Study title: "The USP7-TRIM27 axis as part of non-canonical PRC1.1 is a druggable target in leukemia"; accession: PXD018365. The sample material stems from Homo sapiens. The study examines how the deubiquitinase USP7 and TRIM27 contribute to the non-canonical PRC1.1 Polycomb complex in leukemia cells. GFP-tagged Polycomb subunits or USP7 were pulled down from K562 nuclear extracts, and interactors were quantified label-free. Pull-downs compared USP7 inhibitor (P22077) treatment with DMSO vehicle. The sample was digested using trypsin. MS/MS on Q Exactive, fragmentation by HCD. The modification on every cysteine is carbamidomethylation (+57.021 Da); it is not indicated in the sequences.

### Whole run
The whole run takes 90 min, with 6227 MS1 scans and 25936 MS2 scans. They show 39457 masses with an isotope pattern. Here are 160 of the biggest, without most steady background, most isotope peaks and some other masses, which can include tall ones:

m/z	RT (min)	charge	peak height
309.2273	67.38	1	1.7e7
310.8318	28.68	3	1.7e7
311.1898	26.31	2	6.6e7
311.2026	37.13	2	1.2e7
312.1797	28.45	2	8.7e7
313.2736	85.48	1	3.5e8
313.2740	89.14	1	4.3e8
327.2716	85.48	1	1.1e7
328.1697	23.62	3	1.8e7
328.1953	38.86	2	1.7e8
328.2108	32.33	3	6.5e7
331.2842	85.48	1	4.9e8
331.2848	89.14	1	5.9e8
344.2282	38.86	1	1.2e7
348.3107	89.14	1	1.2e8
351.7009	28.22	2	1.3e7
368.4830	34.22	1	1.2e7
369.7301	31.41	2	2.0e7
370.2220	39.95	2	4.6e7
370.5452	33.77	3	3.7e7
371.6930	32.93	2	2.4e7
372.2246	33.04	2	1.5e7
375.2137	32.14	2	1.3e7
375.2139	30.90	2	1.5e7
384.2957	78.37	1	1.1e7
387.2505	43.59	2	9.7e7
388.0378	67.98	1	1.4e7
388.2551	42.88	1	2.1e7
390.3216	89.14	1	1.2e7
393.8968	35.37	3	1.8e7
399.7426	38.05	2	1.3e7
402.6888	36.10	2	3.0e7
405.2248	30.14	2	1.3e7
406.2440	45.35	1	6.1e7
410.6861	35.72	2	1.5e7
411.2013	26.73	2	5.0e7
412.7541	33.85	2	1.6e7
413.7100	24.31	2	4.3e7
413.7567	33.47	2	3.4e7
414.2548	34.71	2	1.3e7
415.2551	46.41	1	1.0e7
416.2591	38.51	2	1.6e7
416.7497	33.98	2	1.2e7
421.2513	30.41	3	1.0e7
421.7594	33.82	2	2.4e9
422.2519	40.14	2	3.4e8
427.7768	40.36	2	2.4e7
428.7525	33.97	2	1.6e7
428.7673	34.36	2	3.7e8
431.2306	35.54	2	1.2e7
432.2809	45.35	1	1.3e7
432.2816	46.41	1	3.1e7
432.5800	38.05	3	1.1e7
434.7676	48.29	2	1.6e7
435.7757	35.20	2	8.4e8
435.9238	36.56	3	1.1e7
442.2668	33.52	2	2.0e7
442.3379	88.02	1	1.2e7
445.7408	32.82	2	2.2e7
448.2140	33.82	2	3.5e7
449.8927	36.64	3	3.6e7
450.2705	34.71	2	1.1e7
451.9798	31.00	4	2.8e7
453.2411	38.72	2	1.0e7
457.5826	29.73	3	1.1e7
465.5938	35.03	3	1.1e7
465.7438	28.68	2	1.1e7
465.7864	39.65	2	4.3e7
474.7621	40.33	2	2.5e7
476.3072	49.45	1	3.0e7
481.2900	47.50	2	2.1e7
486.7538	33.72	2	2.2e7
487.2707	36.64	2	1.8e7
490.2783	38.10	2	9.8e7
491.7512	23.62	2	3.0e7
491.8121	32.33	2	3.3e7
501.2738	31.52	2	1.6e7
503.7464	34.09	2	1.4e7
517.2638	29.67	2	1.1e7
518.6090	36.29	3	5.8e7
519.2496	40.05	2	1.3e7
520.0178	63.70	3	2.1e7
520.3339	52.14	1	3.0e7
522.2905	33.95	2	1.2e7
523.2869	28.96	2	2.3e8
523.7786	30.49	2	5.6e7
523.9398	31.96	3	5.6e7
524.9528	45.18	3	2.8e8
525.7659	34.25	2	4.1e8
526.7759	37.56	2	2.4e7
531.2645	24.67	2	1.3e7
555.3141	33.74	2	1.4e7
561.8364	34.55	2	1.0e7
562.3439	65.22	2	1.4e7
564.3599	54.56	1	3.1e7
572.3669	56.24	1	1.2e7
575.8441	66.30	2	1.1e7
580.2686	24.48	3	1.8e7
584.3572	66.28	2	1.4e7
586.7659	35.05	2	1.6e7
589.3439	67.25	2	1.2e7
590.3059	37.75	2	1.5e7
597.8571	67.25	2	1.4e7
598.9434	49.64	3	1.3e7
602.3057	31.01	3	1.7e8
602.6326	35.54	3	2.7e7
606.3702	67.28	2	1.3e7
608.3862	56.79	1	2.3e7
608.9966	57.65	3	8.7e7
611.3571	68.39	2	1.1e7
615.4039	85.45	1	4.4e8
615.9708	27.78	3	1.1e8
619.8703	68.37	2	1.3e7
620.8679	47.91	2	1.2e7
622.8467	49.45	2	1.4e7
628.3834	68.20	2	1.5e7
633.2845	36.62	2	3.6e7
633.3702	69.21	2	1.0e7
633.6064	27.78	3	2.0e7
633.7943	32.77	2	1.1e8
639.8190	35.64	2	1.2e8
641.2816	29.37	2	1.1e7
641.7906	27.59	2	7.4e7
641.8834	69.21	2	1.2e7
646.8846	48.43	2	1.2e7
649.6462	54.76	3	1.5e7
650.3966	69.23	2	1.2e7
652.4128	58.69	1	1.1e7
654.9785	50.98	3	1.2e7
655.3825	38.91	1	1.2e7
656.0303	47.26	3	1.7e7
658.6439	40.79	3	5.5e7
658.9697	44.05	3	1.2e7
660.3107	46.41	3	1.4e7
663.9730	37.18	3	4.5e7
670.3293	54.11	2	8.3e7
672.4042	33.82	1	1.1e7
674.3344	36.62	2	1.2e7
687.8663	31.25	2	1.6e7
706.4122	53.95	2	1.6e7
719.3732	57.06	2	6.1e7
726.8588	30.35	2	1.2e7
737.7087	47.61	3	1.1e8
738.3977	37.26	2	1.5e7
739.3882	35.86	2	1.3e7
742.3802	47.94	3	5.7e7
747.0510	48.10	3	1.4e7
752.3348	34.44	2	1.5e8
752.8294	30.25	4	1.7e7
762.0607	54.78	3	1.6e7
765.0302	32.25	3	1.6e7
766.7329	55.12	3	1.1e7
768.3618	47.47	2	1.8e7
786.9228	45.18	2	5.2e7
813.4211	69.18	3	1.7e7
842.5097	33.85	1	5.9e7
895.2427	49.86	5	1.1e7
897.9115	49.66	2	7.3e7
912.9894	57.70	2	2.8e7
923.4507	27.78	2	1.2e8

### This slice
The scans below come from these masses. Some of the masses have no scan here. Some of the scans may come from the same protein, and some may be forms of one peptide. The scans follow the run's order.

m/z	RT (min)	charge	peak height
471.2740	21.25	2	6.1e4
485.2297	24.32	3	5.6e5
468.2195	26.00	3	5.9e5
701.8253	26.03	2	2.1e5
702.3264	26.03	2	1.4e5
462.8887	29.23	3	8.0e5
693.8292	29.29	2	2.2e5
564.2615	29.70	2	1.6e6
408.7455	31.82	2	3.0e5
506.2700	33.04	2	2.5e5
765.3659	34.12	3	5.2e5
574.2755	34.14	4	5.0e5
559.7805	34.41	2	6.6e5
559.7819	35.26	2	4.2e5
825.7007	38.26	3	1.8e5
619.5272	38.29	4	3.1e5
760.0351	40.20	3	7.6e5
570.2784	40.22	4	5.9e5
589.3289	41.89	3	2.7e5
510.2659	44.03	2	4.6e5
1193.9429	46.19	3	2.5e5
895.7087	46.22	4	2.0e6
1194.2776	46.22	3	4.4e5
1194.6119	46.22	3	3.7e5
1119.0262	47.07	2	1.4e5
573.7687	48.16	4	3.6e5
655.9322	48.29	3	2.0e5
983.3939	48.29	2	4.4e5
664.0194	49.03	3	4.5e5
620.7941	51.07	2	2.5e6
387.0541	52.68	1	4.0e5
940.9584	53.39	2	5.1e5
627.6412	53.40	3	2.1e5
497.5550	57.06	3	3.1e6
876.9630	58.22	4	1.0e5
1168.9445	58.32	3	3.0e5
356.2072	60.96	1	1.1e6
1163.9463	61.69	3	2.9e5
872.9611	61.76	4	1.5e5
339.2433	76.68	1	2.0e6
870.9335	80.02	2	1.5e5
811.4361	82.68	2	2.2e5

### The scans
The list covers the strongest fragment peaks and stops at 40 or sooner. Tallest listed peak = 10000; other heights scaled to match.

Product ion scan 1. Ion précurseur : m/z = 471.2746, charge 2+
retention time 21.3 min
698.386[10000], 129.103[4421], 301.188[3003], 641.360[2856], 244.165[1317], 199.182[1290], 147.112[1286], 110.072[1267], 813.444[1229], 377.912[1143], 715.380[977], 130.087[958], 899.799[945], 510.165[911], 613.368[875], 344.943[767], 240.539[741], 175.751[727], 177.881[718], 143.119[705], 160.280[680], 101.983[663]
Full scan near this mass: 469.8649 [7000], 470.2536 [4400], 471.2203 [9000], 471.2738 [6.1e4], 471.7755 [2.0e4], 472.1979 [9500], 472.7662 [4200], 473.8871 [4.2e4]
Top candidate: ILREEGPK (medium, 80%); alternatively none of these (very low, 20%)
Protein: Electrogenic aspartate/glutamate antiporter SLC25A13, mitochondrial (SLC25A13, Q9UJS0), if the peptide is right
Peak identities: {"y1-H2O": 129.10, "y1-NH3": 130.09, "y1": 147.11, "a2": 199.18, "y2": 244.17, "y3": 301.19, "a5": 613.37, "b5": 641.36, "b6": 698.39, "y6": 715.38}

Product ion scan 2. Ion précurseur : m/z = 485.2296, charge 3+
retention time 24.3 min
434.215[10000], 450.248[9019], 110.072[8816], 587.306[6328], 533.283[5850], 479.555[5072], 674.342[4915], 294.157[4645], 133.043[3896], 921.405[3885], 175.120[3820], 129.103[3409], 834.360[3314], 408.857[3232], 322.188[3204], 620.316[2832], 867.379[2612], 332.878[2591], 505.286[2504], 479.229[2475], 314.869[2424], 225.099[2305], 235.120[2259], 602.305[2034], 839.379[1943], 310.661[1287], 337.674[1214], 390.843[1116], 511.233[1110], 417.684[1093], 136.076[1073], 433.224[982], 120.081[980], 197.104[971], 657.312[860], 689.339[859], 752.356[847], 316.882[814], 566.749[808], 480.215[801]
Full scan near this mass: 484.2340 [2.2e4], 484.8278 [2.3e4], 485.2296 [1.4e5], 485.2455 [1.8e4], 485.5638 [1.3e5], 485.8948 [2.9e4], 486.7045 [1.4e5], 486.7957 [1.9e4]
Top candidate: RYNVSCSHQFR (high, 99%)
Protein: Polyhomeotic-like protein 1 (PHC1, P78364)
Peak identities: {"Imm-H": 110.07, "Imm-F": 120.08, "Imm-C(cam)": 133.04, "Imm-Y": 136.08, "y1": 175.12, "int. SH-CO": 197.10, "int. SH": 225.10, "y4²⁺": 294.16, "b5²⁺": 310.66, "y2": 322.19, "y5²⁺": 337.67, "y6²⁺": 417.68, "y3-NH3": 433.22, "b3": 434.22, "y3": 450.25, "precursor-H2O³⁺": 479.23, "precursor-NH3³⁺": 479.56, "a4": 505.29, "b4": 533.28, "b9²⁺": 566.75, "y4": 587.31, "b5-H2O": 602.31, "b5": 620.32, "y5-NH3": 657.31, "y5": 674.34, "y6": 834.36, "a7": 839.38, "b7": 867.38, "y7": 921.41}

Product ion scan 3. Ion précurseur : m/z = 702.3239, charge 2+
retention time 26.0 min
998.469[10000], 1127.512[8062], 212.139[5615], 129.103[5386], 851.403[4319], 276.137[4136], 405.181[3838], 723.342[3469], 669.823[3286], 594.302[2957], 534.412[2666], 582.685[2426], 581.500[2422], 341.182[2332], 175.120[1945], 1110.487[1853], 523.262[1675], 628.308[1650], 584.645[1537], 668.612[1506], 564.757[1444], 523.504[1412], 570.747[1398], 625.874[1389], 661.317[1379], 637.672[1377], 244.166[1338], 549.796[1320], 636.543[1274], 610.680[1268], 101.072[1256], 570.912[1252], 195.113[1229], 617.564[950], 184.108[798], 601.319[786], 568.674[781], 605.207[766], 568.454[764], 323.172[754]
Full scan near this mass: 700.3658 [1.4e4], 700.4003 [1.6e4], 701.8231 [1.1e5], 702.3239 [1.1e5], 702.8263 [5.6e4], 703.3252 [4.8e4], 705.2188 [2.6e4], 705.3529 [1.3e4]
Top candidate: M(ox)KEFQEANYAR selected as M+1 (high, 99%)
Protein: Polyhomeotic-like protein 1 (PHC1, P78364)
Peak identities: {"Imm-Q": 101.07, "y1": 175.12, "b2-CH4SO": 212.14, "b2": 276.14, "b3-CH4SO": 341.18, "b3": 405.18, "y4": 523.26, "y5": 594.30, "y10²⁺": 628.31, "precursor-CH4SO²⁺": 669.82, "y6": 723.34, "y7": 851.40, "y8": 998.47, "y9-NH3": 1110.49, "y9": 1127.51}

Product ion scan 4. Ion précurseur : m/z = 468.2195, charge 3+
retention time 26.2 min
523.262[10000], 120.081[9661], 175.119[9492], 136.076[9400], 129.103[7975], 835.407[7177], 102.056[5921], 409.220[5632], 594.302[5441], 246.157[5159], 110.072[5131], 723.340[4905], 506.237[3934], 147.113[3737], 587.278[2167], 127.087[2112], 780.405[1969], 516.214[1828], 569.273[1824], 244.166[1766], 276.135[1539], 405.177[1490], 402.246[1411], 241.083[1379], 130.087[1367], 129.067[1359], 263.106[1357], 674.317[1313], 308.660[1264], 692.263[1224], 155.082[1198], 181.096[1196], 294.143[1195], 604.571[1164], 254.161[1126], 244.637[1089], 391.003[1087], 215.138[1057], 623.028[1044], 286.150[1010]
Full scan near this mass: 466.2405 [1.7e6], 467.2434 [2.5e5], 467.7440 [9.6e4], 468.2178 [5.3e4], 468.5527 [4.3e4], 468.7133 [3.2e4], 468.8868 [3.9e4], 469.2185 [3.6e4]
Top candidate: M(ox)KEFQEANYAR (high, 99%)
Protein: Polyhomeotic-like protein 1 (PHC1, P78364)
Peak identities: {"Imm-E": 102.06, "Imm-F": 120.08, "Imm-Y": 136.08, "y1": 175.12, "y2": 246.16, "b2": 276.14, "b3": 405.18, "y3": 409.22, "y4-NH3": 506.24, "y4": 523.26, "y5": 594.30, "y6": 723.34}

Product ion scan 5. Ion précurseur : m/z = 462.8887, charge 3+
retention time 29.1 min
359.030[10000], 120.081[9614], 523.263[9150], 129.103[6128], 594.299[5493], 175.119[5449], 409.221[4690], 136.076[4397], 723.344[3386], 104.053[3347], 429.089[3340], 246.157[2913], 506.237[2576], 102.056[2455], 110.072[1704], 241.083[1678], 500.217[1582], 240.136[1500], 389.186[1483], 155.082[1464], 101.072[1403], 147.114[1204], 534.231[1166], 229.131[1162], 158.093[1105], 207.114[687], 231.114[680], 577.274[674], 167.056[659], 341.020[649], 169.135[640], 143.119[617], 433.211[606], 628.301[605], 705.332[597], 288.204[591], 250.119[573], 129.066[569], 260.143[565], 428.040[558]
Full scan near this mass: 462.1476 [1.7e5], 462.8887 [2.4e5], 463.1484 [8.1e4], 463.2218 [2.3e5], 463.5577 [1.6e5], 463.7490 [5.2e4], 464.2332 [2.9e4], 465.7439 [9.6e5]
Compared with scan 4, the neutral mass is about 15.99 Da lighter. The peaks in common include that scan's y1, y2, y3, y4, y5 and y6. Shifted by that mass: scan 4's b2 to 260.14, b3 to 389.19.
Top candidate: MKEFQEANYAR (high, 99%)
Protein: Polyhomeotic-like protein 1 (PHC1, P78364)
Peak identities: {"Imm-Q": 101.07, "Imm-E": 102.06, "Imm-M": 104.05, "Imm-F": 120.08, "Imm-Y": 136.08, "y1-NH3": 158.09, "y1": 175.12, "y2-NH3": 229.13, "y2": 246.16, "b2": 260.14, "b3": 389.19, "y3": 409.22, "y4-NH3": 506.24, "y4": 523.26, "y5-NH3": 577.27, "y5": 594.30, "y10²⁺": 628.30, "y6-H2O": 705.33, "y6": 723.34}

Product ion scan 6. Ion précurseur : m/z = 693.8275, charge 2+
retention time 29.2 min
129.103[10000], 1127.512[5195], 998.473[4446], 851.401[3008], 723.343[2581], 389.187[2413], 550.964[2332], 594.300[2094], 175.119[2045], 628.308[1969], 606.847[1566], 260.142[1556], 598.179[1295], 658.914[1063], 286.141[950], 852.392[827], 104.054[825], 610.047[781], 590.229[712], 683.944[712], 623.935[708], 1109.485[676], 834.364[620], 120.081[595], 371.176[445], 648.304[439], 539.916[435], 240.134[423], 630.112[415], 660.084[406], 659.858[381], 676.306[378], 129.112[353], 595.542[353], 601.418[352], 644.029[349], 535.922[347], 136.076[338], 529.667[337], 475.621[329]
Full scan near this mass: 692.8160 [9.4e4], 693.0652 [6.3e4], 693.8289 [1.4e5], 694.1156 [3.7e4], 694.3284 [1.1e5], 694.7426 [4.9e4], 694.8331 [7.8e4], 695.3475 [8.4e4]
The same neutral mass as scan 5, at another charge and at about the same time. The peaks in common include that scan's b2, b3, y1, y5, y6 and y10²⁺.
Top candidate: MKEFQEANYAR (high, 99%)
Protein: Polyhomeotic-like protein 1 (PHC1, P78364)
Peak identities: {"Imm-M": 104.05, "Imm-F": 120.08, "Imm-R": 129.11, "Imm-Y": 136.08, "y1": 175.12, "b2": 260.14, "b3-H2O": 371.18, "b3": 389.19, "y5": 594.30, "y10²⁺": 628.31, "y6": 723.34, "y7": 851.40, "y8": 998.47, "y9": 1127.51}

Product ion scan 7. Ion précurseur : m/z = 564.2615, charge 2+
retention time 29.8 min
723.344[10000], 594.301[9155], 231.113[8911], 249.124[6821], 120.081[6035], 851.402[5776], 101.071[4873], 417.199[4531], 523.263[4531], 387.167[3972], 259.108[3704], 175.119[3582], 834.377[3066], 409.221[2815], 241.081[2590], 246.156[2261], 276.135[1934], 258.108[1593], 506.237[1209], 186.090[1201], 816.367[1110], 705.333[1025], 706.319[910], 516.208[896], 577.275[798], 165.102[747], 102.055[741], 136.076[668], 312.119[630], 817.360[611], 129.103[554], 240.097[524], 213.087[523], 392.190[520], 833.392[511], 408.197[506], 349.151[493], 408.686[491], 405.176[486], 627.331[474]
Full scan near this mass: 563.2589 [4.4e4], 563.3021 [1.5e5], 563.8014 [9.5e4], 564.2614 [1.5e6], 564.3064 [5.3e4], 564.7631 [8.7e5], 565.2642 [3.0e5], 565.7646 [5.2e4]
Against scan 6, this peptide measures about 259.13 Da lighter. Recurring here: scan 6's y1, y5, y6 and y7.
Top candidate: EFQEANYAR (high, 99%)
Protein: Polyhomeotic-like protein 1 (PHC1, P78364)
Peak identities: {"Imm-Q": 101.07, "a1": 102.06, "Imm-F": 120.08, "Imm-Y": 136.08, "y1": 175.12, "int. QE-H2O": 240.10, "y2": 246.16, "a2": 249.12, "int. QE": 258.11, "b2-H2O": 259.11, "int. FQ": 276.14, "int. ANY": 349.15, "b3-H2O": 387.17, "y3-NH3": 392.19, "b3": 405.18, "y3": 409.22, "y7-H2O²⁺": 417.20, "y4-NH3": 506.24, "b4-H2O": 516.21, "y4": 523.26, "y5-NH3": 577.28, "y5": 594.30, "y6-H2O": 705.33, "y6-NH3": 706.32, "y6": 723.34, "y7-H2O": 833.39, "y7-NH3": 834.38, "y7": 851.40}

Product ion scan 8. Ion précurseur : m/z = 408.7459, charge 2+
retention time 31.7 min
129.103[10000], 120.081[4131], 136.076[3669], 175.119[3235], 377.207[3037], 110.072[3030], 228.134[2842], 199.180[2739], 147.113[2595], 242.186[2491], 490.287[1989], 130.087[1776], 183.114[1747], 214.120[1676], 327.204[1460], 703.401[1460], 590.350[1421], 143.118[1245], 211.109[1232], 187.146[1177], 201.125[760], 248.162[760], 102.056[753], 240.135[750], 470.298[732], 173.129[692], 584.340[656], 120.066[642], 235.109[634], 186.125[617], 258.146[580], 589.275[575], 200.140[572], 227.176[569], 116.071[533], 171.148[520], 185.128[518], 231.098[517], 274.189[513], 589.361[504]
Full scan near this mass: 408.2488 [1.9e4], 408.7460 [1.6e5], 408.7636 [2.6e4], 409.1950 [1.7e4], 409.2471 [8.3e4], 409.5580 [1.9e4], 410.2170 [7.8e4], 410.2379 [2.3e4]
Top candidate: INVLKET (fairly high, 90%)
Protein: Polyhomeotic-like protein 1 (PHC1, P78364)
Peak identities: {"y1-H2O": 102.06, "y1": 120.07, "a2": 200.14, "b2-NH3": 211.11, "b2": 228.13, "y2-H2O": 231.10, "b3": 327.20, "y3": 377.21, "int. VLKE": 470.30, "y4": 490.29, "y5": 589.36, "y6": 703.40}

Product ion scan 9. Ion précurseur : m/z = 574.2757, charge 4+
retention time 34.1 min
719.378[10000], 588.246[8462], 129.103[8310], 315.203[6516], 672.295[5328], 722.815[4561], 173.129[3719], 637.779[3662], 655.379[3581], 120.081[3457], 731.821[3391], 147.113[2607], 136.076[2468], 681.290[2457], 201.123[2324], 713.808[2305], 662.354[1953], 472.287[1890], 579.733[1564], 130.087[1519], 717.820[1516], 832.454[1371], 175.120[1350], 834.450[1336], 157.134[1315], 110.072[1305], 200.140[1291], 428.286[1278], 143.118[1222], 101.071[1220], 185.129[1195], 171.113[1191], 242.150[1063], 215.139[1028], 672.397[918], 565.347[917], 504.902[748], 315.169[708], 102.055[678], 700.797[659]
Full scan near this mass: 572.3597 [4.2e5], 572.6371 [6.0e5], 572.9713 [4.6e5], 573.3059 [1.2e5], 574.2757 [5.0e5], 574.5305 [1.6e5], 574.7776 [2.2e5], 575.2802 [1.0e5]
Top candidate: KADSEEERDDVSTLGSM(ox)LPAK (high, 99%)
Protein: Polyhomeotic-like protein 1 (PHC1, P78364)
Peak identities: {"Imm-E": 102.06, "y1-H2O": 129.10, "y1-NH3": 130.09, "int. LG-CO": 143.12, "y1": 147.11, "int. LG": 171.11, "b2": 200.14, "y2-NH3": 201.12, "int. TL": 215.14, "b3": 315.17, "y3": 315.20, "y4": 428.29, "b10-NH3²⁺": 579.73, "b10²⁺": 588.25, "b11²⁺": 637.78, "y7-CH4SO": 655.38, "y6": 662.35, "b12-H2O²⁺": 672.30, "b12²⁺": 681.29, "y7": 719.38, "b13-H2O²⁺": 722.82, "b13²⁺": 731.82, "y8": 832.45}

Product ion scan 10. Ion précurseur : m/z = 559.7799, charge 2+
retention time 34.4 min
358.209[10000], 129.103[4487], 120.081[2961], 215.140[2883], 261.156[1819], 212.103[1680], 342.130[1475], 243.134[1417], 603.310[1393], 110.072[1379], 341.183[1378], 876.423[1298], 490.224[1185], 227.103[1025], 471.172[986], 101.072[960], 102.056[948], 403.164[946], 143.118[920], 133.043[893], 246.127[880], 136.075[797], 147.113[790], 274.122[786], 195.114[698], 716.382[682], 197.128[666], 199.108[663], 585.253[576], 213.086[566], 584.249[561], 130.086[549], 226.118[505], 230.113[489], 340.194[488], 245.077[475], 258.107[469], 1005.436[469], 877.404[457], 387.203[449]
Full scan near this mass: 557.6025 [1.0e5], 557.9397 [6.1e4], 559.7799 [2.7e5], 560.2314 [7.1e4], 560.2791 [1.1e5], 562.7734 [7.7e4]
Top candidate: LECLLNN(deam)NK (medium, 70%); alternatively LECLLN(deam)NNK (very low, 25%)
Too few site-determining ions to place the modification firmly.
Protein: DDB1- and CUL4-associated factor 7 (DCAF7, P61962)
Peak identities (best match): {"Imm-E": 102.06, "y1-H2O": 129.10, "y1-NH3": 130.09, "Imm-C(cam)": 133.04, "y1": 147.11, "a2": 215.14, "b2": 243.13, "y2": 261.16, "int. CLL": 387.20, "b3": 403.16, "y4": 490.22, "y5": 603.31, "y7": 876.42}

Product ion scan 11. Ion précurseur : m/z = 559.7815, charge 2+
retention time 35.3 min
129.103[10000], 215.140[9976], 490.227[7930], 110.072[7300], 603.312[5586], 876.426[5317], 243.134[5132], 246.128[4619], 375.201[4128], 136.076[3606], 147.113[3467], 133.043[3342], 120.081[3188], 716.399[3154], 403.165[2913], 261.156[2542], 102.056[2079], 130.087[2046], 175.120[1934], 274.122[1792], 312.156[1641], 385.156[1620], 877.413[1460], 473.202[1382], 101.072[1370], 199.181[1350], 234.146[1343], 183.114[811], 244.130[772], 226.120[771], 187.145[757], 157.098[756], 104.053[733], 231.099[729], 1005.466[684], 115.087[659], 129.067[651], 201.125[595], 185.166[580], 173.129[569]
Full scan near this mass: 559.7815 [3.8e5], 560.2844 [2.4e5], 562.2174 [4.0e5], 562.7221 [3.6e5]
Top candidate: LECLLN(deam)NNK (fairly high, 85%); alternatively LECLLNN(deam)NK (very low, 10%)
Too few site-determining ions to place the modification firmly.
Protein: DDB1- and CUL4-associated factor 7 (DCAF7, P61962)
Peak identities (best match): {"Imm-E": 102.06, "y1-H2O": 129.10, "y1-NH3": 130.09, "Imm-C(cam)": 133.04, "y1": 147.11, "a2": 215.14, "b2": 243.13, "y2-NH3": 244.13, "int. CL-CO": 246.13, "y2": 261.16, "int. CL": 274.12, "y3": 375.20, "b3-H2O": 385.16, "b3": 403.17, "y4-NH3": 473.20, "y4": 490.23, "y5": 603.31, "y6": 716.40, "y7": 876.43, "y8": 1005.47}

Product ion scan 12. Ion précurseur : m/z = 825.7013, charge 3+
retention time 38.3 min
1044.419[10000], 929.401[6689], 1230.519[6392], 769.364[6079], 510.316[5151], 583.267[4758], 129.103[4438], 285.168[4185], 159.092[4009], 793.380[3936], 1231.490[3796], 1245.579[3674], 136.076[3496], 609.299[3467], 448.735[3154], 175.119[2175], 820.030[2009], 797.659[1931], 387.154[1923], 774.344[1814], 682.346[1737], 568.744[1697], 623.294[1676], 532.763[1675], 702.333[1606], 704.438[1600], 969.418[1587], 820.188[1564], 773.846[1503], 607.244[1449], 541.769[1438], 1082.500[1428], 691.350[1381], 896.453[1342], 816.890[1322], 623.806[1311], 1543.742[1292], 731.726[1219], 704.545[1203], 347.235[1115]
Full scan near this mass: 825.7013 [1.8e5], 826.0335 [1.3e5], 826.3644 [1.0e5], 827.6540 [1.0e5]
Top candidate: RQPKPSSDEGYWDCSVCTFR (high, 99%)
Protein: YY1-associated factor 2 (YAF2, Q8IY57)
Peak identities: {"Imm-Y": 136.08, "Imm-W": 159.09, "y1": 175.12, "b2": 285.17, "int. PSSD": 387.15, "b8²⁺": 448.74, "b4": 510.32, "b10-H2O²⁺": 532.76, "b10²⁺": 541.77, "y4": 583.27, "y9-NH3²⁺": 607.24, "b11²⁺": 623.29, "y5": 682.35, "y6": 769.36, "b13²⁺": 773.85, "b13²⁺+i": 774.34, "precursor-NH3³⁺": 820.03, "b8": 896.45, "y7": 929.40, "y8": 1044.42, "y9": 1230.52, "b11": 1245.58}

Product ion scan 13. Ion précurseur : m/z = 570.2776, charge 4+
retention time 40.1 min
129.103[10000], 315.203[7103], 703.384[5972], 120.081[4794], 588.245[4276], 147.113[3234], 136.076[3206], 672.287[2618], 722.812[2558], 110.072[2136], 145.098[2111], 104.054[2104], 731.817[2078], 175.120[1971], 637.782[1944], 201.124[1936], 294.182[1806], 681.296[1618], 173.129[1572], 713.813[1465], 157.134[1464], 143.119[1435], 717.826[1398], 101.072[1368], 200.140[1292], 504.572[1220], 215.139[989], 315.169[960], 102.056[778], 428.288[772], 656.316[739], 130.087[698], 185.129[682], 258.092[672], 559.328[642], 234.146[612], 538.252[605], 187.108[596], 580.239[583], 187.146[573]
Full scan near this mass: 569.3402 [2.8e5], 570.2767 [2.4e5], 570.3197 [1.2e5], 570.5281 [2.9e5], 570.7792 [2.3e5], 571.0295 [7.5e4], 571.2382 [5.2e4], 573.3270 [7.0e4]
Relative to scan 9, the neutral mass is about 15.99 Da lighter. Shared peaks include that scan's b3, b10²⁺, b11²⁺, b12²⁺, b13²⁺, y1, y3 and y4. Shifted by that mass: scan 9's y7 to 703.38.
Top candidate: KADSEEERDDVSTLGSMLPAK (high, 99%)
Protein: Polyhomeotic-like protein 1 (PHC1, P78364)
Peak identities: {"Imm-E": 102.06, "Imm-M": 104.05, "y1-H2O": 129.10, "y1-NH3": 130.09, "y1": 147.11, "int. VS": 187.11, "int. TL-CO": 187.15, "b2": 200.14, "y2-NH3": 201.12, "int. TL": 215.14, "b3": 315.17, "y3": 315.20, "y4": 428.29, "y20⁴⁺": 538.25, "y5": 559.33, "b10²⁺": 588.25, "b11²⁺": 637.78, "b12-H2O²⁺": 672.29, "b12²⁺": 681.30, "y7": 703.38, "b13-H2O²⁺": 722.81, "b13²⁺": 731.82}

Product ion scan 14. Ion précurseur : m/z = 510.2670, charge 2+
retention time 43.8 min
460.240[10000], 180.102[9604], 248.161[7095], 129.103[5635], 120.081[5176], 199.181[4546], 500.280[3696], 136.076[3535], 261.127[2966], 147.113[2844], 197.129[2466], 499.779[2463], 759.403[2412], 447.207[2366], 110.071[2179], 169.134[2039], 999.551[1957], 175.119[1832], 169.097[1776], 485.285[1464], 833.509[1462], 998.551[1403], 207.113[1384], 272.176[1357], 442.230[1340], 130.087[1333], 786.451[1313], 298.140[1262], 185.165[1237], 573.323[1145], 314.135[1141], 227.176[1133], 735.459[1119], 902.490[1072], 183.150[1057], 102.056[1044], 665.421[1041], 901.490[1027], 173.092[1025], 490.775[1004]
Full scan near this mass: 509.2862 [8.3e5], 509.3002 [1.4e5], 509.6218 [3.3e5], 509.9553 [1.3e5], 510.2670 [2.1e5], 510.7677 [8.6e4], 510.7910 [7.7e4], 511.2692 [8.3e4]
Top candidate: LM(ox)WIPDTK (high, 99%)
Protein: DDB1- and CUL4-associated factor 7 (DCAF7, P61962)
Peak identities: {"y1-H2O": 129.10, "y1-NH3": 130.09, "y1": 147.11, "b2-CH4SO": 197.13, "y2": 248.16, "b2": 261.13, "int. PDT": 314.14, "y4-H2O": 442.23, "b3": 447.21, "y4": 460.24, "y5": 573.32, "y6": 759.40}

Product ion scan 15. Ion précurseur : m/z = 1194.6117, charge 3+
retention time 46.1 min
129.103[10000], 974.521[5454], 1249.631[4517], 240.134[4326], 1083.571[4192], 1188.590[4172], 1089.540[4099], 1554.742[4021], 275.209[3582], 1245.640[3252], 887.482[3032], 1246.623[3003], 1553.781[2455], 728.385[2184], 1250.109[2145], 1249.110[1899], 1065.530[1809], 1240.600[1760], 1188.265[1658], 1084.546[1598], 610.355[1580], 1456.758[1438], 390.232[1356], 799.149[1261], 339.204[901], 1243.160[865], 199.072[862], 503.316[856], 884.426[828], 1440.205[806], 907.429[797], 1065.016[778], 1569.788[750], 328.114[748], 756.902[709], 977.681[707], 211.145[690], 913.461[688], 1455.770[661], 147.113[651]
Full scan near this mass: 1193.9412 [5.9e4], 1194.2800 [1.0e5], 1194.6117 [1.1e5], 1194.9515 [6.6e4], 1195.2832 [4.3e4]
Top candidate: ESEKPLQTGLPTGLTENQSGGPLGVDSPSAELDKK selected as M+2 (fairly high, 90%)
Protein: Polyhomeotic-like protein 1 (PHC1, P78364)
Peak identities: {"y1-H2O": 129.10, "y1": 147.11, "b2-H2O": 199.07, "int. PL": 211.15, "y2": 275.21, "b3-H2O": 328.11, "int. PLQ": 339.20, "y3": 390.23, "y4": 503.32, "int. PLQTGL": 610.36, "y14²⁺": 728.39, "y15²⁺": 756.90, "y18-NH3²⁺": 884.43, "y8": 887.48, "b8": 913.46, "y9": 974.52, "y21²⁺": 1065.02, "b10": 1083.57, "y10": 1089.54, "precursor-NH3³⁺": 1188.27, "y11": 1188.59, "y25-NH3²⁺": 1240.60, "y12": 1245.64, "y25²⁺": 1249.11, "y29-NH3²⁺": 1440.21, "y14": 1455.77, "y31²⁺": 1553.78, "y16": 1569.79}

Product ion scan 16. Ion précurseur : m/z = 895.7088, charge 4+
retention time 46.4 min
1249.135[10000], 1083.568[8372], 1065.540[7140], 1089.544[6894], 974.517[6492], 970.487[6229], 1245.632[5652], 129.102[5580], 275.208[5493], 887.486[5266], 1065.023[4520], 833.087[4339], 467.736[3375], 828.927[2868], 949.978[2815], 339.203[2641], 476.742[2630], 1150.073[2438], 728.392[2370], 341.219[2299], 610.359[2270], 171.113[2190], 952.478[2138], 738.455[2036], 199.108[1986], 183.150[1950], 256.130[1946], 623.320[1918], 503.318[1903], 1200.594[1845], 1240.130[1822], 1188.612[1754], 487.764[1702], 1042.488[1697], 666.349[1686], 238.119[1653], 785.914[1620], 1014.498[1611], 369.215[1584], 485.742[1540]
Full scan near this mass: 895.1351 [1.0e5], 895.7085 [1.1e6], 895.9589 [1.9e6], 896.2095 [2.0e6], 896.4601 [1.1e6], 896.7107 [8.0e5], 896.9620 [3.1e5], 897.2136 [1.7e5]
Top candidate: ESEKPLQTGLPTGLTENQSGGPLGVDSPSAELDKK (fairly high, 90%)
Protein: Polyhomeotic-like protein 1 (PHC1, P78364)
Peak identities: {"y1-H2O": 129.10, "int. GL": 171.11, "int. PT": 199.11, "int. PTG-H2O": 238.12, "int. PTG": 256.13, "y2": 275.21, "int. PLQ": 339.20, "int. TGLP": 369.22, "b9-H2O²⁺": 476.74, "b9²⁺": 485.74, "y9²⁺": 487.76, "y4": 503.32, "int. PLQTGL": 610.36, "y12²⁺": 623.32, "b6-H2O": 666.35, "y14²⁺": 728.39, "y17²⁺": 828.93, "y25³⁺": 833.09, "y8": 887.49, "y19²⁺": 949.98, "b9-H2O": 952.48, "b9": 970.49, "y9": 974.52, "y20²⁺": 1014.50, "y21²⁺": 1065.02, "b10": 1083.57, "y10": 1089.54, "y23²⁺": 1150.07, "y11": 1188.61, "y24²⁺": 1200.59, "y25-H2O²⁺": 1240.13, "y12": 1245.63, "y25²⁺": 1249.14}

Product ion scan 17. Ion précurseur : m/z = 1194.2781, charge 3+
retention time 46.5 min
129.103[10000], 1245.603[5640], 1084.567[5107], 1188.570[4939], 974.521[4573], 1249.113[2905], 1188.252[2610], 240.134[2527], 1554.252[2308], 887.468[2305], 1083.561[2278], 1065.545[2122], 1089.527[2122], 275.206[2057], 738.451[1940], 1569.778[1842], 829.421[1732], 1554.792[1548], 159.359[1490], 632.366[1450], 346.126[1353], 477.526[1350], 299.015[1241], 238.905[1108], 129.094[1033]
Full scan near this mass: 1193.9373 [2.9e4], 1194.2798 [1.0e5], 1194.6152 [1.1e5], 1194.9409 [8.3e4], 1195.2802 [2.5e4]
Top candidate: ESEKPLQTGLPTGLTENQSGGPLGVDSPSAELDKK selected as M+1 (low, 60%); alternatively none of these (low, 40%)
Protein: Polyhomeotic-like protein 1 (PHC1, P78364), if the peptide is right
Peak identities: {"y1-H2O": 129.10, "y2": 275.21, "b3": 346.13, "y5": 632.37, "y8": 887.47, "y9": 974.52, "b10-H2O": 1065.55, "b10": 1083.56, "b10+i": 1084.57, "y10": 1089.53, "precursor-NH3³⁺": 1188.25, "y12": 1245.60, "y25²⁺": 1249.11, "y16": 1569.78}

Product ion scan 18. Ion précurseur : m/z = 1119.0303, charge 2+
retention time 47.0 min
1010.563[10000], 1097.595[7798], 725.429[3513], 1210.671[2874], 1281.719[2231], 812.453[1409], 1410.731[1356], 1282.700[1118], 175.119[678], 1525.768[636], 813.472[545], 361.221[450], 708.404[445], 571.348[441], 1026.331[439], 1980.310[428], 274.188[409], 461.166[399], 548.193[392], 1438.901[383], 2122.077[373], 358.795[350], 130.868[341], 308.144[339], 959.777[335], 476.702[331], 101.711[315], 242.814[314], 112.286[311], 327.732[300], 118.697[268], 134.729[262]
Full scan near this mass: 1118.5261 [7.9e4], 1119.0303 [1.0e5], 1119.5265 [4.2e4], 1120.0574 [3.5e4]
Top candidate: GSDNSSYDEALSPTSPGPLSVR selected as M+1 (high, 99%)
Protein: Polyhomeotic-like protein 1 (PHC1, P78364)
Peak identities: {"y1": 175.12, "y2": 274.19, "y3": 361.22, "b5": 461.17, "b6": 548.19, "y5": 571.35, "y7-NH3": 708.40, "y7": 725.43, "y8": 812.45, "y10": 1010.56, "y11": 1097.60, "y12": 1210.67, "y13": 1281.72, "y14": 1410.73, "y15": 1525.77}

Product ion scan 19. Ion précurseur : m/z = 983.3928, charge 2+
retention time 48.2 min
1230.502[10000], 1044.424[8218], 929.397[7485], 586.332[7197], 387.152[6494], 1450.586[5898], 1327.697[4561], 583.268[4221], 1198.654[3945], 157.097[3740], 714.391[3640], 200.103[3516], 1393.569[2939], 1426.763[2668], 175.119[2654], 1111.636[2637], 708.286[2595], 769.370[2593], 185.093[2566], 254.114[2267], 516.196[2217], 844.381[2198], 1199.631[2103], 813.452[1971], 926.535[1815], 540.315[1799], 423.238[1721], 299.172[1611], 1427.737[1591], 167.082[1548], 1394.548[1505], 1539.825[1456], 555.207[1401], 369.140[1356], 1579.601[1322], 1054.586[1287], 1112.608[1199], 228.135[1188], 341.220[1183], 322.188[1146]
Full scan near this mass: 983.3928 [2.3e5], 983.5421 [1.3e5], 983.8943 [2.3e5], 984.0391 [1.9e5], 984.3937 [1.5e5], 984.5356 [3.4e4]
Compared with scan 12, the neutral mass is about 509.31 Da lighter. Shared peaks include scan 12's y1, y4, y6, y7, y8 and y9. Moved by the same mass: that scan's b8 to 387.15 (b4 here).
Top candidate: PSSDEGYWDCSVCTFR (high, 99%)
Protein: YY1-associated factor 2 (YAF2, Q8IY57)
Peak identities: {"a2": 157.10, "b2-H2O": 167.08, "y1": 175.12, "b2": 185.09, "b3-H2O": 254.11, "y2": 322.19, "b4-H2O": 369.14, "b4": 387.15, "y3": 423.24, "b5": 516.20, "b6-H2O": 555.21, "y4": 583.27, "y6": 769.37, "y7": 929.40, "y8": 1044.42, "y9": 1230.50, "y10": 1393.57, "y11": 1450.59}

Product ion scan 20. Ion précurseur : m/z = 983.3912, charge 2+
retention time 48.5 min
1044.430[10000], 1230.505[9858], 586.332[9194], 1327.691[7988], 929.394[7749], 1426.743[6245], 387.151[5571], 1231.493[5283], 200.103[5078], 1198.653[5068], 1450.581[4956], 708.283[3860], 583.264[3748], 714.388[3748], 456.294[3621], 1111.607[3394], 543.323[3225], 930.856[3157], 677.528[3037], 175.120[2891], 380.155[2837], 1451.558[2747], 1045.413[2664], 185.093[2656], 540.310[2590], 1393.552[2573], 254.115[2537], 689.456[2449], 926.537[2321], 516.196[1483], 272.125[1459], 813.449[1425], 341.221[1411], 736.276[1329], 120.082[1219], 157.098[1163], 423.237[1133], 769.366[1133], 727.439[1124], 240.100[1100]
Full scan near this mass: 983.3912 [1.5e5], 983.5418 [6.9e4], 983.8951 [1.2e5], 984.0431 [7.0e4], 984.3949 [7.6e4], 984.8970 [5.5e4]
Same precursor as scan 19 and at about the same time. Recurring here: that scan's y3, y4, y6, y7, y8, y9, y10 and y11.
Top candidate: PSSDEGYWDCSVCTFR (high, 99%)
Protein: YY1-associated factor 2 (YAF2, Q8IY57)
Peak identities: {"Imm-F": 120.08, "a2": 157.10, "y1": 175.12, "b2": 185.09, "b3-H2O": 254.12, "b3": 272.13, "b4": 387.15, "y3": 423.24, "b5": 516.20, "y4": 583.26, "a7": 708.28, "b7": 736.28, "y6": 769.37, "y7": 929.39, "y8": 1044.43, "y9": 1230.51, "y10": 1393.55, "y11": 1450.58}

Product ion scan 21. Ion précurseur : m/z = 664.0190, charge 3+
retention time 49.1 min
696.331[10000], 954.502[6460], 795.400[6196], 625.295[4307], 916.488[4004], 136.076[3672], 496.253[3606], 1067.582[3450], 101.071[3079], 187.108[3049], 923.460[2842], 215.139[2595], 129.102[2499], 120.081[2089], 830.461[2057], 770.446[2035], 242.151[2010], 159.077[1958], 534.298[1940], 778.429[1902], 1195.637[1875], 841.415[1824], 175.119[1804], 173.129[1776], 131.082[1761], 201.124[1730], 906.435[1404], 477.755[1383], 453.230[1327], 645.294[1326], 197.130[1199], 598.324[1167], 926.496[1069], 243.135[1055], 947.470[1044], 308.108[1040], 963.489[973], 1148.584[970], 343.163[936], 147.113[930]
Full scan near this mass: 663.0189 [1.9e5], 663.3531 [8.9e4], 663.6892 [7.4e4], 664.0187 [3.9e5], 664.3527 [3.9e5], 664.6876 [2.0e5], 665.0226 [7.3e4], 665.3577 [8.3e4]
Top candidate: ASGDSARPVLLQVAESAYR (high, 99%)
Protein: Electrogenic aspartate/glutamate antiporter SLC25A13, mitochondrial (SLC25A13, Q9UJS0)
Peak identities: {"Imm-Q": 101.07, "a2": 131.08, "Imm-Y": 136.08, "b2": 159.08, "y1": 175.12, "int. PV": 197.13, "int. LQ": 242.15, "y8-H2O²⁺": 453.23, "b10²⁺": 477.76, "y4": 496.25, "b11²⁺": 534.30, "b12²⁺": 598.32, "y5": 625.30, "b7": 645.29, "y6": 696.33, "y14-NH3²⁺": 778.43, "y7": 795.40, "y15²⁺": 830.46, "b9": 841.42, "y8-NH3": 906.44, "y17²⁺": 916.49, "y8": 923.46, "b10": 954.50, "b11": 1067.58, "b12": 1195.64}

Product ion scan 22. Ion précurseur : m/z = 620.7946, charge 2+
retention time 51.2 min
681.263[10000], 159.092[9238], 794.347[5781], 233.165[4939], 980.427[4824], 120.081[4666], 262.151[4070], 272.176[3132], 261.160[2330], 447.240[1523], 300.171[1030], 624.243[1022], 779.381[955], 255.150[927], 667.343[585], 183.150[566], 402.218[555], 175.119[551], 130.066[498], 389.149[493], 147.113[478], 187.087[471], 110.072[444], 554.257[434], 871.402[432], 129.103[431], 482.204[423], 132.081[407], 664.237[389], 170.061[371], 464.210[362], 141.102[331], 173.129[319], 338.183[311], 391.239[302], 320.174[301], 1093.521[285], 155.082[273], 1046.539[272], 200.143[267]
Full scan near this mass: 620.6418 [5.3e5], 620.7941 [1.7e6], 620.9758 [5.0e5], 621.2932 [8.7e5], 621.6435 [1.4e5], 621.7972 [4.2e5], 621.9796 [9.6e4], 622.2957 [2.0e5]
Top candidate: unknown

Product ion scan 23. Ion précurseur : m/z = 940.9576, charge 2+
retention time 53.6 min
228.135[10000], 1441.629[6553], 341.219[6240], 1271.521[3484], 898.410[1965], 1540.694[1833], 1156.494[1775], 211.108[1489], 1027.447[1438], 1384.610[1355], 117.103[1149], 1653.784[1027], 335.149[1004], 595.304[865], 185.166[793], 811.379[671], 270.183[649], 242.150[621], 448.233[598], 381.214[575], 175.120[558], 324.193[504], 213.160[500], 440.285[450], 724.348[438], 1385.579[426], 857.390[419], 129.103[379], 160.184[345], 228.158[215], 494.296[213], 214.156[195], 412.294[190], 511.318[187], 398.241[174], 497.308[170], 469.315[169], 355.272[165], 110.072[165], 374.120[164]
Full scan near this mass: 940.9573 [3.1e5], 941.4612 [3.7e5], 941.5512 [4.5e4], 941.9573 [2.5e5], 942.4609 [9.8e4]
Top candidate: VQLVGLDEESSEFICR (high, 99%)
Protein: DDB1- and CUL4-associated factor 7 (DCAF7, P61962)
Peak identities: {"y1": 175.12, "int. LV-CO": 185.17, "b2-NH3": 211.11, "int. LV": 213.16, "int. QL-CO": 214.16, "b2": 228.14, "int. QL": 242.15, "int. LVG": 270.18, "b3-NH3": 324.19, "y2": 335.15, "b3": 341.22, "int. DEE": 374.12, "int. QLVG": 398.24, "a4": 412.29, "b4": 440.29, "y3": 448.23, "a5": 469.32, "b5": 497.31, "y4": 595.30, "y5": 724.35, "y6": 811.38, "y7": 898.41, "y8": 1027.45, "y9": 1156.49, "y10": 1271.52, "y11": 1384.61, "y12": 1441.63, "y13": 1540.69, "y14": 1653.78}

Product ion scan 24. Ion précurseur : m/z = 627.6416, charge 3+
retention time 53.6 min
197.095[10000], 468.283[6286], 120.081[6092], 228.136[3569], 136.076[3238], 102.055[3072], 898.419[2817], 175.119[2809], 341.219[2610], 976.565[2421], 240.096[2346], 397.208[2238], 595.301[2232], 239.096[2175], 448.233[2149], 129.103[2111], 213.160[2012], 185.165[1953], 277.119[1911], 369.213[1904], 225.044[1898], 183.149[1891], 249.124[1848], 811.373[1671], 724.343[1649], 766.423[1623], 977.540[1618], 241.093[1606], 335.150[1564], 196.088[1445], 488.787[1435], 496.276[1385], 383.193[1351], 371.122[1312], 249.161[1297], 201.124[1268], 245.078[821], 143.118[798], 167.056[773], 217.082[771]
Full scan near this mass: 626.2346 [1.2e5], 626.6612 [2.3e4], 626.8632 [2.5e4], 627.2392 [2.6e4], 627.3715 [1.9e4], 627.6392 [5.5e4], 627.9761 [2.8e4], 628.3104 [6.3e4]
The same neutral mass as scan 23, in a different charge state and at about the same time. The peaks in common include that scan's b3, y1, y2, y3, y4, y5, y6 and y7.
Top candidate: VQLVGLDEESSEFICR (high, 99%)
Protein: DDB1- and CUL4-associated factor 7 (DCAF7, P61962)
Peak identities: {"Imm-E": 102.06, "Imm-F": 120.08, "y1": 175.12, "b2": 228.14, "y2": 335.15, "b3": 341.22, "y3": 448.23, "y4": 595.30, "y5": 724.34, "y6": 811.37, "y7": 898.42}

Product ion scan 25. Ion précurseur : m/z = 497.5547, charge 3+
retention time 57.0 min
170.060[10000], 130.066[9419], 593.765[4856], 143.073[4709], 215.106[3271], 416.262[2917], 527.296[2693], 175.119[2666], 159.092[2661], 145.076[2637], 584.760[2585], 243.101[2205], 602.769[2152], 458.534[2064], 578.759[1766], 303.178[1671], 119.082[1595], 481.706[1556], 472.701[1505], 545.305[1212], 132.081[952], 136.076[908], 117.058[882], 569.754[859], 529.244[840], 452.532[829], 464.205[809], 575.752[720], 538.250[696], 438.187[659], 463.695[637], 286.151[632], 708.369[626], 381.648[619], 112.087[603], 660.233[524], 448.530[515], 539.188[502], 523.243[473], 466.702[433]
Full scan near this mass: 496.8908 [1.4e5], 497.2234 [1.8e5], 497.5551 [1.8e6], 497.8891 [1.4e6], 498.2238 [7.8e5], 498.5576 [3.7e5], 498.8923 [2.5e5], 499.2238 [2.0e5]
Top candidate: no reliable match

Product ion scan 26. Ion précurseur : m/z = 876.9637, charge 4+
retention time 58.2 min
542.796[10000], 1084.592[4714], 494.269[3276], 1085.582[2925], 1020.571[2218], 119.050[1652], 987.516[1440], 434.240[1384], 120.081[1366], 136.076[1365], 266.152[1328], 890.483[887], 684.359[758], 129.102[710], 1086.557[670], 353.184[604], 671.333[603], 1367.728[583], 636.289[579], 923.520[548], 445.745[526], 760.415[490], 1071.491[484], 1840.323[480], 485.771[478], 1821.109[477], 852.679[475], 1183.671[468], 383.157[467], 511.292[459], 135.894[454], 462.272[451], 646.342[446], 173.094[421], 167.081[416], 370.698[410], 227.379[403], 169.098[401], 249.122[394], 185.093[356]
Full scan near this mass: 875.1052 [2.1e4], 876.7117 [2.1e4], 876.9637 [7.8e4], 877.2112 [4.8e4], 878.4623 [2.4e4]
Top candidate: AESVANVNANTPSSELVALTPAPSVPPPTLAM(ox)VSR selected as M+1 (low, 60%); alternatively none of these (low, 40%)
Protein: Polyhomeotic-like protein 1 (PHC1, P78364), if the peptide is right
Peak identities: {"int. PS-H2O": 167.08, "int. PA": 169.10, "a2": 173.09, "int. PS": 185.09, "int. PAP": 266.15, "int. PAPS": 353.18, "y8²⁺": 445.75, "y9-CH4SO²⁺": 462.27, "y9²⁺": 494.27, "y10²⁺": 542.80, "b7": 671.33, "y13²⁺": 684.36, "y8": 890.48, "y9": 987.52, "b11": 1071.49, "y10": 1084.59, "y11": 1183.67, "y13": 1367.73}

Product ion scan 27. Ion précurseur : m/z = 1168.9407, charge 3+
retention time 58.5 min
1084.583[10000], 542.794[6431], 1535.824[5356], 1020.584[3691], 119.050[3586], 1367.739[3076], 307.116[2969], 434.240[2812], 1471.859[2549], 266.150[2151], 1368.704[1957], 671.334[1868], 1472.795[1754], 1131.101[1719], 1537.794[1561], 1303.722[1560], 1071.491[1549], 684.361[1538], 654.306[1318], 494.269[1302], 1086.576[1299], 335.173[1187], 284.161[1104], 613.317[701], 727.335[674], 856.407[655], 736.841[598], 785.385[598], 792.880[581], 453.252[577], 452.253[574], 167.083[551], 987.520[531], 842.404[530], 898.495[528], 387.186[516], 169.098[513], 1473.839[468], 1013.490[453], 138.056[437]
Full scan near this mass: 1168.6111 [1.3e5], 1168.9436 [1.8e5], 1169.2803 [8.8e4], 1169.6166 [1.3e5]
Top candidate: AESVANVNANTPSSELVALTPAPSVPPPTLAM(ox)VSR selected as M+1 (fairly high, 90%)
Protein: Polyhomeotic-like protein 1 (PHC1, P78364)
Peak identities: {"int. PA": 169.10, "int. PAP": 266.15, "int. PSV": 284.16, "b4": 387.19, "int. PAPSV": 452.25, "y9²⁺": 494.27, "y10²⁺": 542.79, "int. PSSELV": 613.32, "b7-NH3": 654.31, "b7": 671.33, "y13²⁺": 684.36, "b8": 785.39, "b9": 856.41, "y9": 987.52, "y10-CH4SO": 1020.58, "b11": 1071.49, "y10": 1084.58, "y13": 1367.74, "y15": 1535.82}

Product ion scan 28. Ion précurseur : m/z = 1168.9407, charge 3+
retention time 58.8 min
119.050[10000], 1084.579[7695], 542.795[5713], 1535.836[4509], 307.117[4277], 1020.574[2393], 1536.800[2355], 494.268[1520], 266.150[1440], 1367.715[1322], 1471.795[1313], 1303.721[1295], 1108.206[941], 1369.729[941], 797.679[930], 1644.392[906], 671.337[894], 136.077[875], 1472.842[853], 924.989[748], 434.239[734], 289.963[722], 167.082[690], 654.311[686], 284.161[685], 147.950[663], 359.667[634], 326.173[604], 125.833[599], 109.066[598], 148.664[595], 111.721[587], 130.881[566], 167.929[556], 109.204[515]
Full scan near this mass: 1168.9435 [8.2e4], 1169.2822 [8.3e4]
Top candidate: AESVANVNANTPSSELVALTPAPSVPPPTLAM(ox)VSR selected as M+1 (low, 40%); alternatively AESVANVNAN(deam)TPSSELVALTPAPSVPPPTLAM(ox)VSR (very low, 10%); alternatively AESVANVN(deam)ANTPSSELVALTPAPSVPPPTLAM(ox)VSR (very low, 5%); alternatively none of these (low, 45%)
A deamidated peptide is hard to tell from a heavier isotope of the unmodified one.
Protein: Polyhomeotic-like protein 1 (PHC1, P78364), if the peptide is right
Peak identities (best match): {"int. PAP": 266.15, "int. PSV": 284.16, "y9²⁺": 494.27, "y10²⁺": 542.80, "b7-NH3": 654.31, "b7": 671.34, "y10": 1084.58, "y15": 1535.84}

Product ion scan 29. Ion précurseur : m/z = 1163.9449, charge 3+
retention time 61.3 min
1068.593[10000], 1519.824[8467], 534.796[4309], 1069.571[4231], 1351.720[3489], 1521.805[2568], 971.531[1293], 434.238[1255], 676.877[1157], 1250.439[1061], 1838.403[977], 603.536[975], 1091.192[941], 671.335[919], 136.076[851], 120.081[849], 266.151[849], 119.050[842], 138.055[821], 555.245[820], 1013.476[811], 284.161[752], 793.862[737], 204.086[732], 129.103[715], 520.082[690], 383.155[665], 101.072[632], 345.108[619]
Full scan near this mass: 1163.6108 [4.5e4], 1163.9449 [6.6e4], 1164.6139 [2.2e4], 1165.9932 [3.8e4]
Top candidate: AESVANVNANTPSSELVALTPAPSVPPPTLAMVSR selected as M+2 (low, 50%); alternatively none of these (low, 50%)
Protein: Polyhomeotic-like protein 1 (PHC1, P78364), if the peptide is right
Peak identities: {"int. PAP": 266.15, "int. PSV": 284.16, "y10²⁺": 534.80, "b7": 671.34, "y9": 971.53, "y10": 1068.59, "y15": 1519.82}

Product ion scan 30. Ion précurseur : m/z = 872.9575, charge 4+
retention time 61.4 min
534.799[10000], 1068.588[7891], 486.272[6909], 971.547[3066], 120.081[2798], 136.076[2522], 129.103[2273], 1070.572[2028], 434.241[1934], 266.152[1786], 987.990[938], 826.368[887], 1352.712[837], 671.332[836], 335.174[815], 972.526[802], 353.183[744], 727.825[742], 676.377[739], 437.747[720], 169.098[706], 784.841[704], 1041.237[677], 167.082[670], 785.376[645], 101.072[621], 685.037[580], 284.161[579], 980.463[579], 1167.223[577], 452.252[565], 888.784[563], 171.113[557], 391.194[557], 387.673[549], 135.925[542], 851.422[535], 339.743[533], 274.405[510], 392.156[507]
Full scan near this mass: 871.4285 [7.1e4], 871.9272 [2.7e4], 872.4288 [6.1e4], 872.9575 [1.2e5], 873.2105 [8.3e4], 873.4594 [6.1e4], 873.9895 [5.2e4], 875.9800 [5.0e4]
Top candidate: AESVANVNANTPSSELVALTPAPSVPPPTLAMVSR selected as M+1 (very low, 30%); alternatively AESVANVNAN(deam)TPSSELVALTPAPSVPPPTLAMVSR (very low, 30%); alternatively none of these (low, 40%)
A deamidated peptide is hard to tell from a heavier isotope of the unmodified one.
Protein: Polyhomeotic-like protein 1 (PHC1, P78364), if the peptide is right
Peak identities (best match): {"int. PA": 169.10, "int. VA": 171.11, "int. PAP": 266.15, "int. PSV": 284.16, "int. PAPS": 353.18, "y8²⁺": 437.75, "int. PAPSV": 452.25, "y9²⁺": 486.27, "y10²⁺": 534.80, "b7": 671.33, "y6": 676.38, "b8": 785.38, "y9": 971.55, "y10": 1068.59}

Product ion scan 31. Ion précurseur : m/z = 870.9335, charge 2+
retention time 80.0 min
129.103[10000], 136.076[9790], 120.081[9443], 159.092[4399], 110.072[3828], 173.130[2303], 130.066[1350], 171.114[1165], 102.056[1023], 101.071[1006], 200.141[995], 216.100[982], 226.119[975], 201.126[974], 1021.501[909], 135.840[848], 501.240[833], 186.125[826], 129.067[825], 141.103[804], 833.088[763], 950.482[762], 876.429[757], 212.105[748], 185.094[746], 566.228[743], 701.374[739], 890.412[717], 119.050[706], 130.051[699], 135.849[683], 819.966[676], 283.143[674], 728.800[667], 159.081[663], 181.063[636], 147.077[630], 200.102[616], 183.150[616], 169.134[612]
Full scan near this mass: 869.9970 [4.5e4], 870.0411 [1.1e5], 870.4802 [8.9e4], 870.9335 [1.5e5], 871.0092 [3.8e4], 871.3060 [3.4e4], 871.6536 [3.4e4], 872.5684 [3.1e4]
Top candidate: no peptide assigned

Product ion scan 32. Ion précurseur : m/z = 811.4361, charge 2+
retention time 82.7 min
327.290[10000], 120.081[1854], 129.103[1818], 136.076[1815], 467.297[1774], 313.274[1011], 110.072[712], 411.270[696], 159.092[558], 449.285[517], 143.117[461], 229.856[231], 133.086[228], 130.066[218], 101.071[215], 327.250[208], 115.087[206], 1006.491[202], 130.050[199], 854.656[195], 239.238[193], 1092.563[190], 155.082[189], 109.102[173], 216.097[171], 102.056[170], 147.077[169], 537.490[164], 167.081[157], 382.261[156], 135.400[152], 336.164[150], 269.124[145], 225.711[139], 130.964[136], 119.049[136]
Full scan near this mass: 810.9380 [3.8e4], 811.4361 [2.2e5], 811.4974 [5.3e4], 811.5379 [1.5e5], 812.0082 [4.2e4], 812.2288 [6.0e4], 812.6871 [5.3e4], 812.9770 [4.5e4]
Top candidate: no confident match

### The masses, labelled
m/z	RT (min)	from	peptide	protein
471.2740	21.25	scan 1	ILREEGPK (uncertain)	SLC25A13, if the peptide is right
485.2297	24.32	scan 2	RYNVSCSHQFR	PHC1
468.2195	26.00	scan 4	M(ox)KEFQEANYAR	PHC1
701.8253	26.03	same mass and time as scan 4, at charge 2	M(ox)KEFQEANYAR	PHC1
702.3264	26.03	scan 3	M(ox)KEFQEANYAR selected as M+1	PHC1
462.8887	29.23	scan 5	MKEFQEANYAR	PHC1
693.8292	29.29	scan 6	MKEFQEANYAR	PHC1
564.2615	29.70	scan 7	EFQEANYAR	PHC1
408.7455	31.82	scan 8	INVLKET	PHC1
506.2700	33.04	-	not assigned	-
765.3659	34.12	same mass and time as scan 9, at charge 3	KADSEEERDDVSTLGSM(ox)LPAK	PHC1
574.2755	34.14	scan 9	KADSEEERDDVSTLGSM(ox)LPAK	PHC1
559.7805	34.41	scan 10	LECLLNN(deam)NK (site uncertain)	DCAF7
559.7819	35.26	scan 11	LECLLN(deam)NNK (site uncertain)	DCAF7
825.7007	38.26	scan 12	RQPKPSSDEGYWDCSVCTFR	YAF2
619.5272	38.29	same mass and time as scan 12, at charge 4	RQPKPSSDEGYWDCSVCTFR	YAF2
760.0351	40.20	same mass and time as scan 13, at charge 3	KADSEEERDDVSTLGSMLPAK	PHC1
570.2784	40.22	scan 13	KADSEEERDDVSTLGSMLPAK	PHC1
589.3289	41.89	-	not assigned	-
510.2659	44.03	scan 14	LM(ox)WIPDTK	DCAF7
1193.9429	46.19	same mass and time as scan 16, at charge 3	ESEKPLQTGLPTGLTENQSGGPLGVDSPSAELDKK	PHC1
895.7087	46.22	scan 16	ESEKPLQTGLPTGLTENQSGGPLGVDSPSAELDKK	PHC1
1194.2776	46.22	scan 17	ESEKPLQTGLPTGLTENQSGGPLGVDSPSAELDKK selected as M+1 (uncertain)	PHC1, if the peptide is right
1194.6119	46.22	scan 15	ESEKPLQTGLPTGLTENQSGGPLGVDSPSAELDKK selected as M+2	PHC1
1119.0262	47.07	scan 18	GSDNSSYDEALSPTSPGPLSVR selected as M+1	PHC1
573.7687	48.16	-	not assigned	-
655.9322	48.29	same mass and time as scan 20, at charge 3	PSSDEGYWDCSVCTFR	YAF2
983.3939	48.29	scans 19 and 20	PSSDEGYWDCSVCTFR	YAF2
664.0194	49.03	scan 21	ASGDSARPVLLQVAESAYR	SLC25A13
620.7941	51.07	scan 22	not assigned	-
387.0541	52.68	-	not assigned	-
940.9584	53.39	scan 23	VQLVGLDEESSEFICR	DCAF7
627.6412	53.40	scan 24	VQLVGLDEESSEFICR	DCAF7
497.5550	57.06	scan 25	not assigned	-
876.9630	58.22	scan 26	AESVANVNANTPSSELVALTPAPSVPPPTLAM(ox)VSR selected as M+1 (uncertain)	PHC1, if the peptide is right
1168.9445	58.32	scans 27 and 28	AESVANVNANTPSSELVALTPAPSVPPPTLAM(ox)VSR selected as M+1	PHC1
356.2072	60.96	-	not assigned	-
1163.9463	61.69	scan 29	AESVANVNANTPSSELVALTPAPSVPPPTLAMVSR selected as M+2 (uncertain)	PHC1, if the peptide is right
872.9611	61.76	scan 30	AESVANVNANTPSSELVALTPAPSVPPPTLAMVSR selected as M+1 (only a guess)	PHC1, if the peptide is right
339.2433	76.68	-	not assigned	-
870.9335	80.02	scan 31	not assigned	-
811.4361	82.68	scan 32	not assigned	-

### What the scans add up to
- Scans 2, 3, 4, 5, 6, 7, 8, 9, 13, 15, 16, 18 and 27: 8 peptides of Polyhomeotic-like protein 1 (PHC1, P78364). These scans cover residues 642-662, 683-717, 760-794, 826-836, 842-852, 884-905 and 998-1004 of its 1004 residues. Scans 17, 26, 28, 29 and 30 may belong here too.
- Scans 10, 11, 14, 23 and 24: 3 peptides of DDB1- and CUL4-associated factor 7 (DCAF7, P61962). These scans cover residues 47-62, 74-81 and 107-115 of its 342 residues.
- Scans 12, 19 and 20: 2 peptides of YY1-associated factor 2 (YAF2, Q8IY57). These scans cover residues 12-31 of its 180 residues.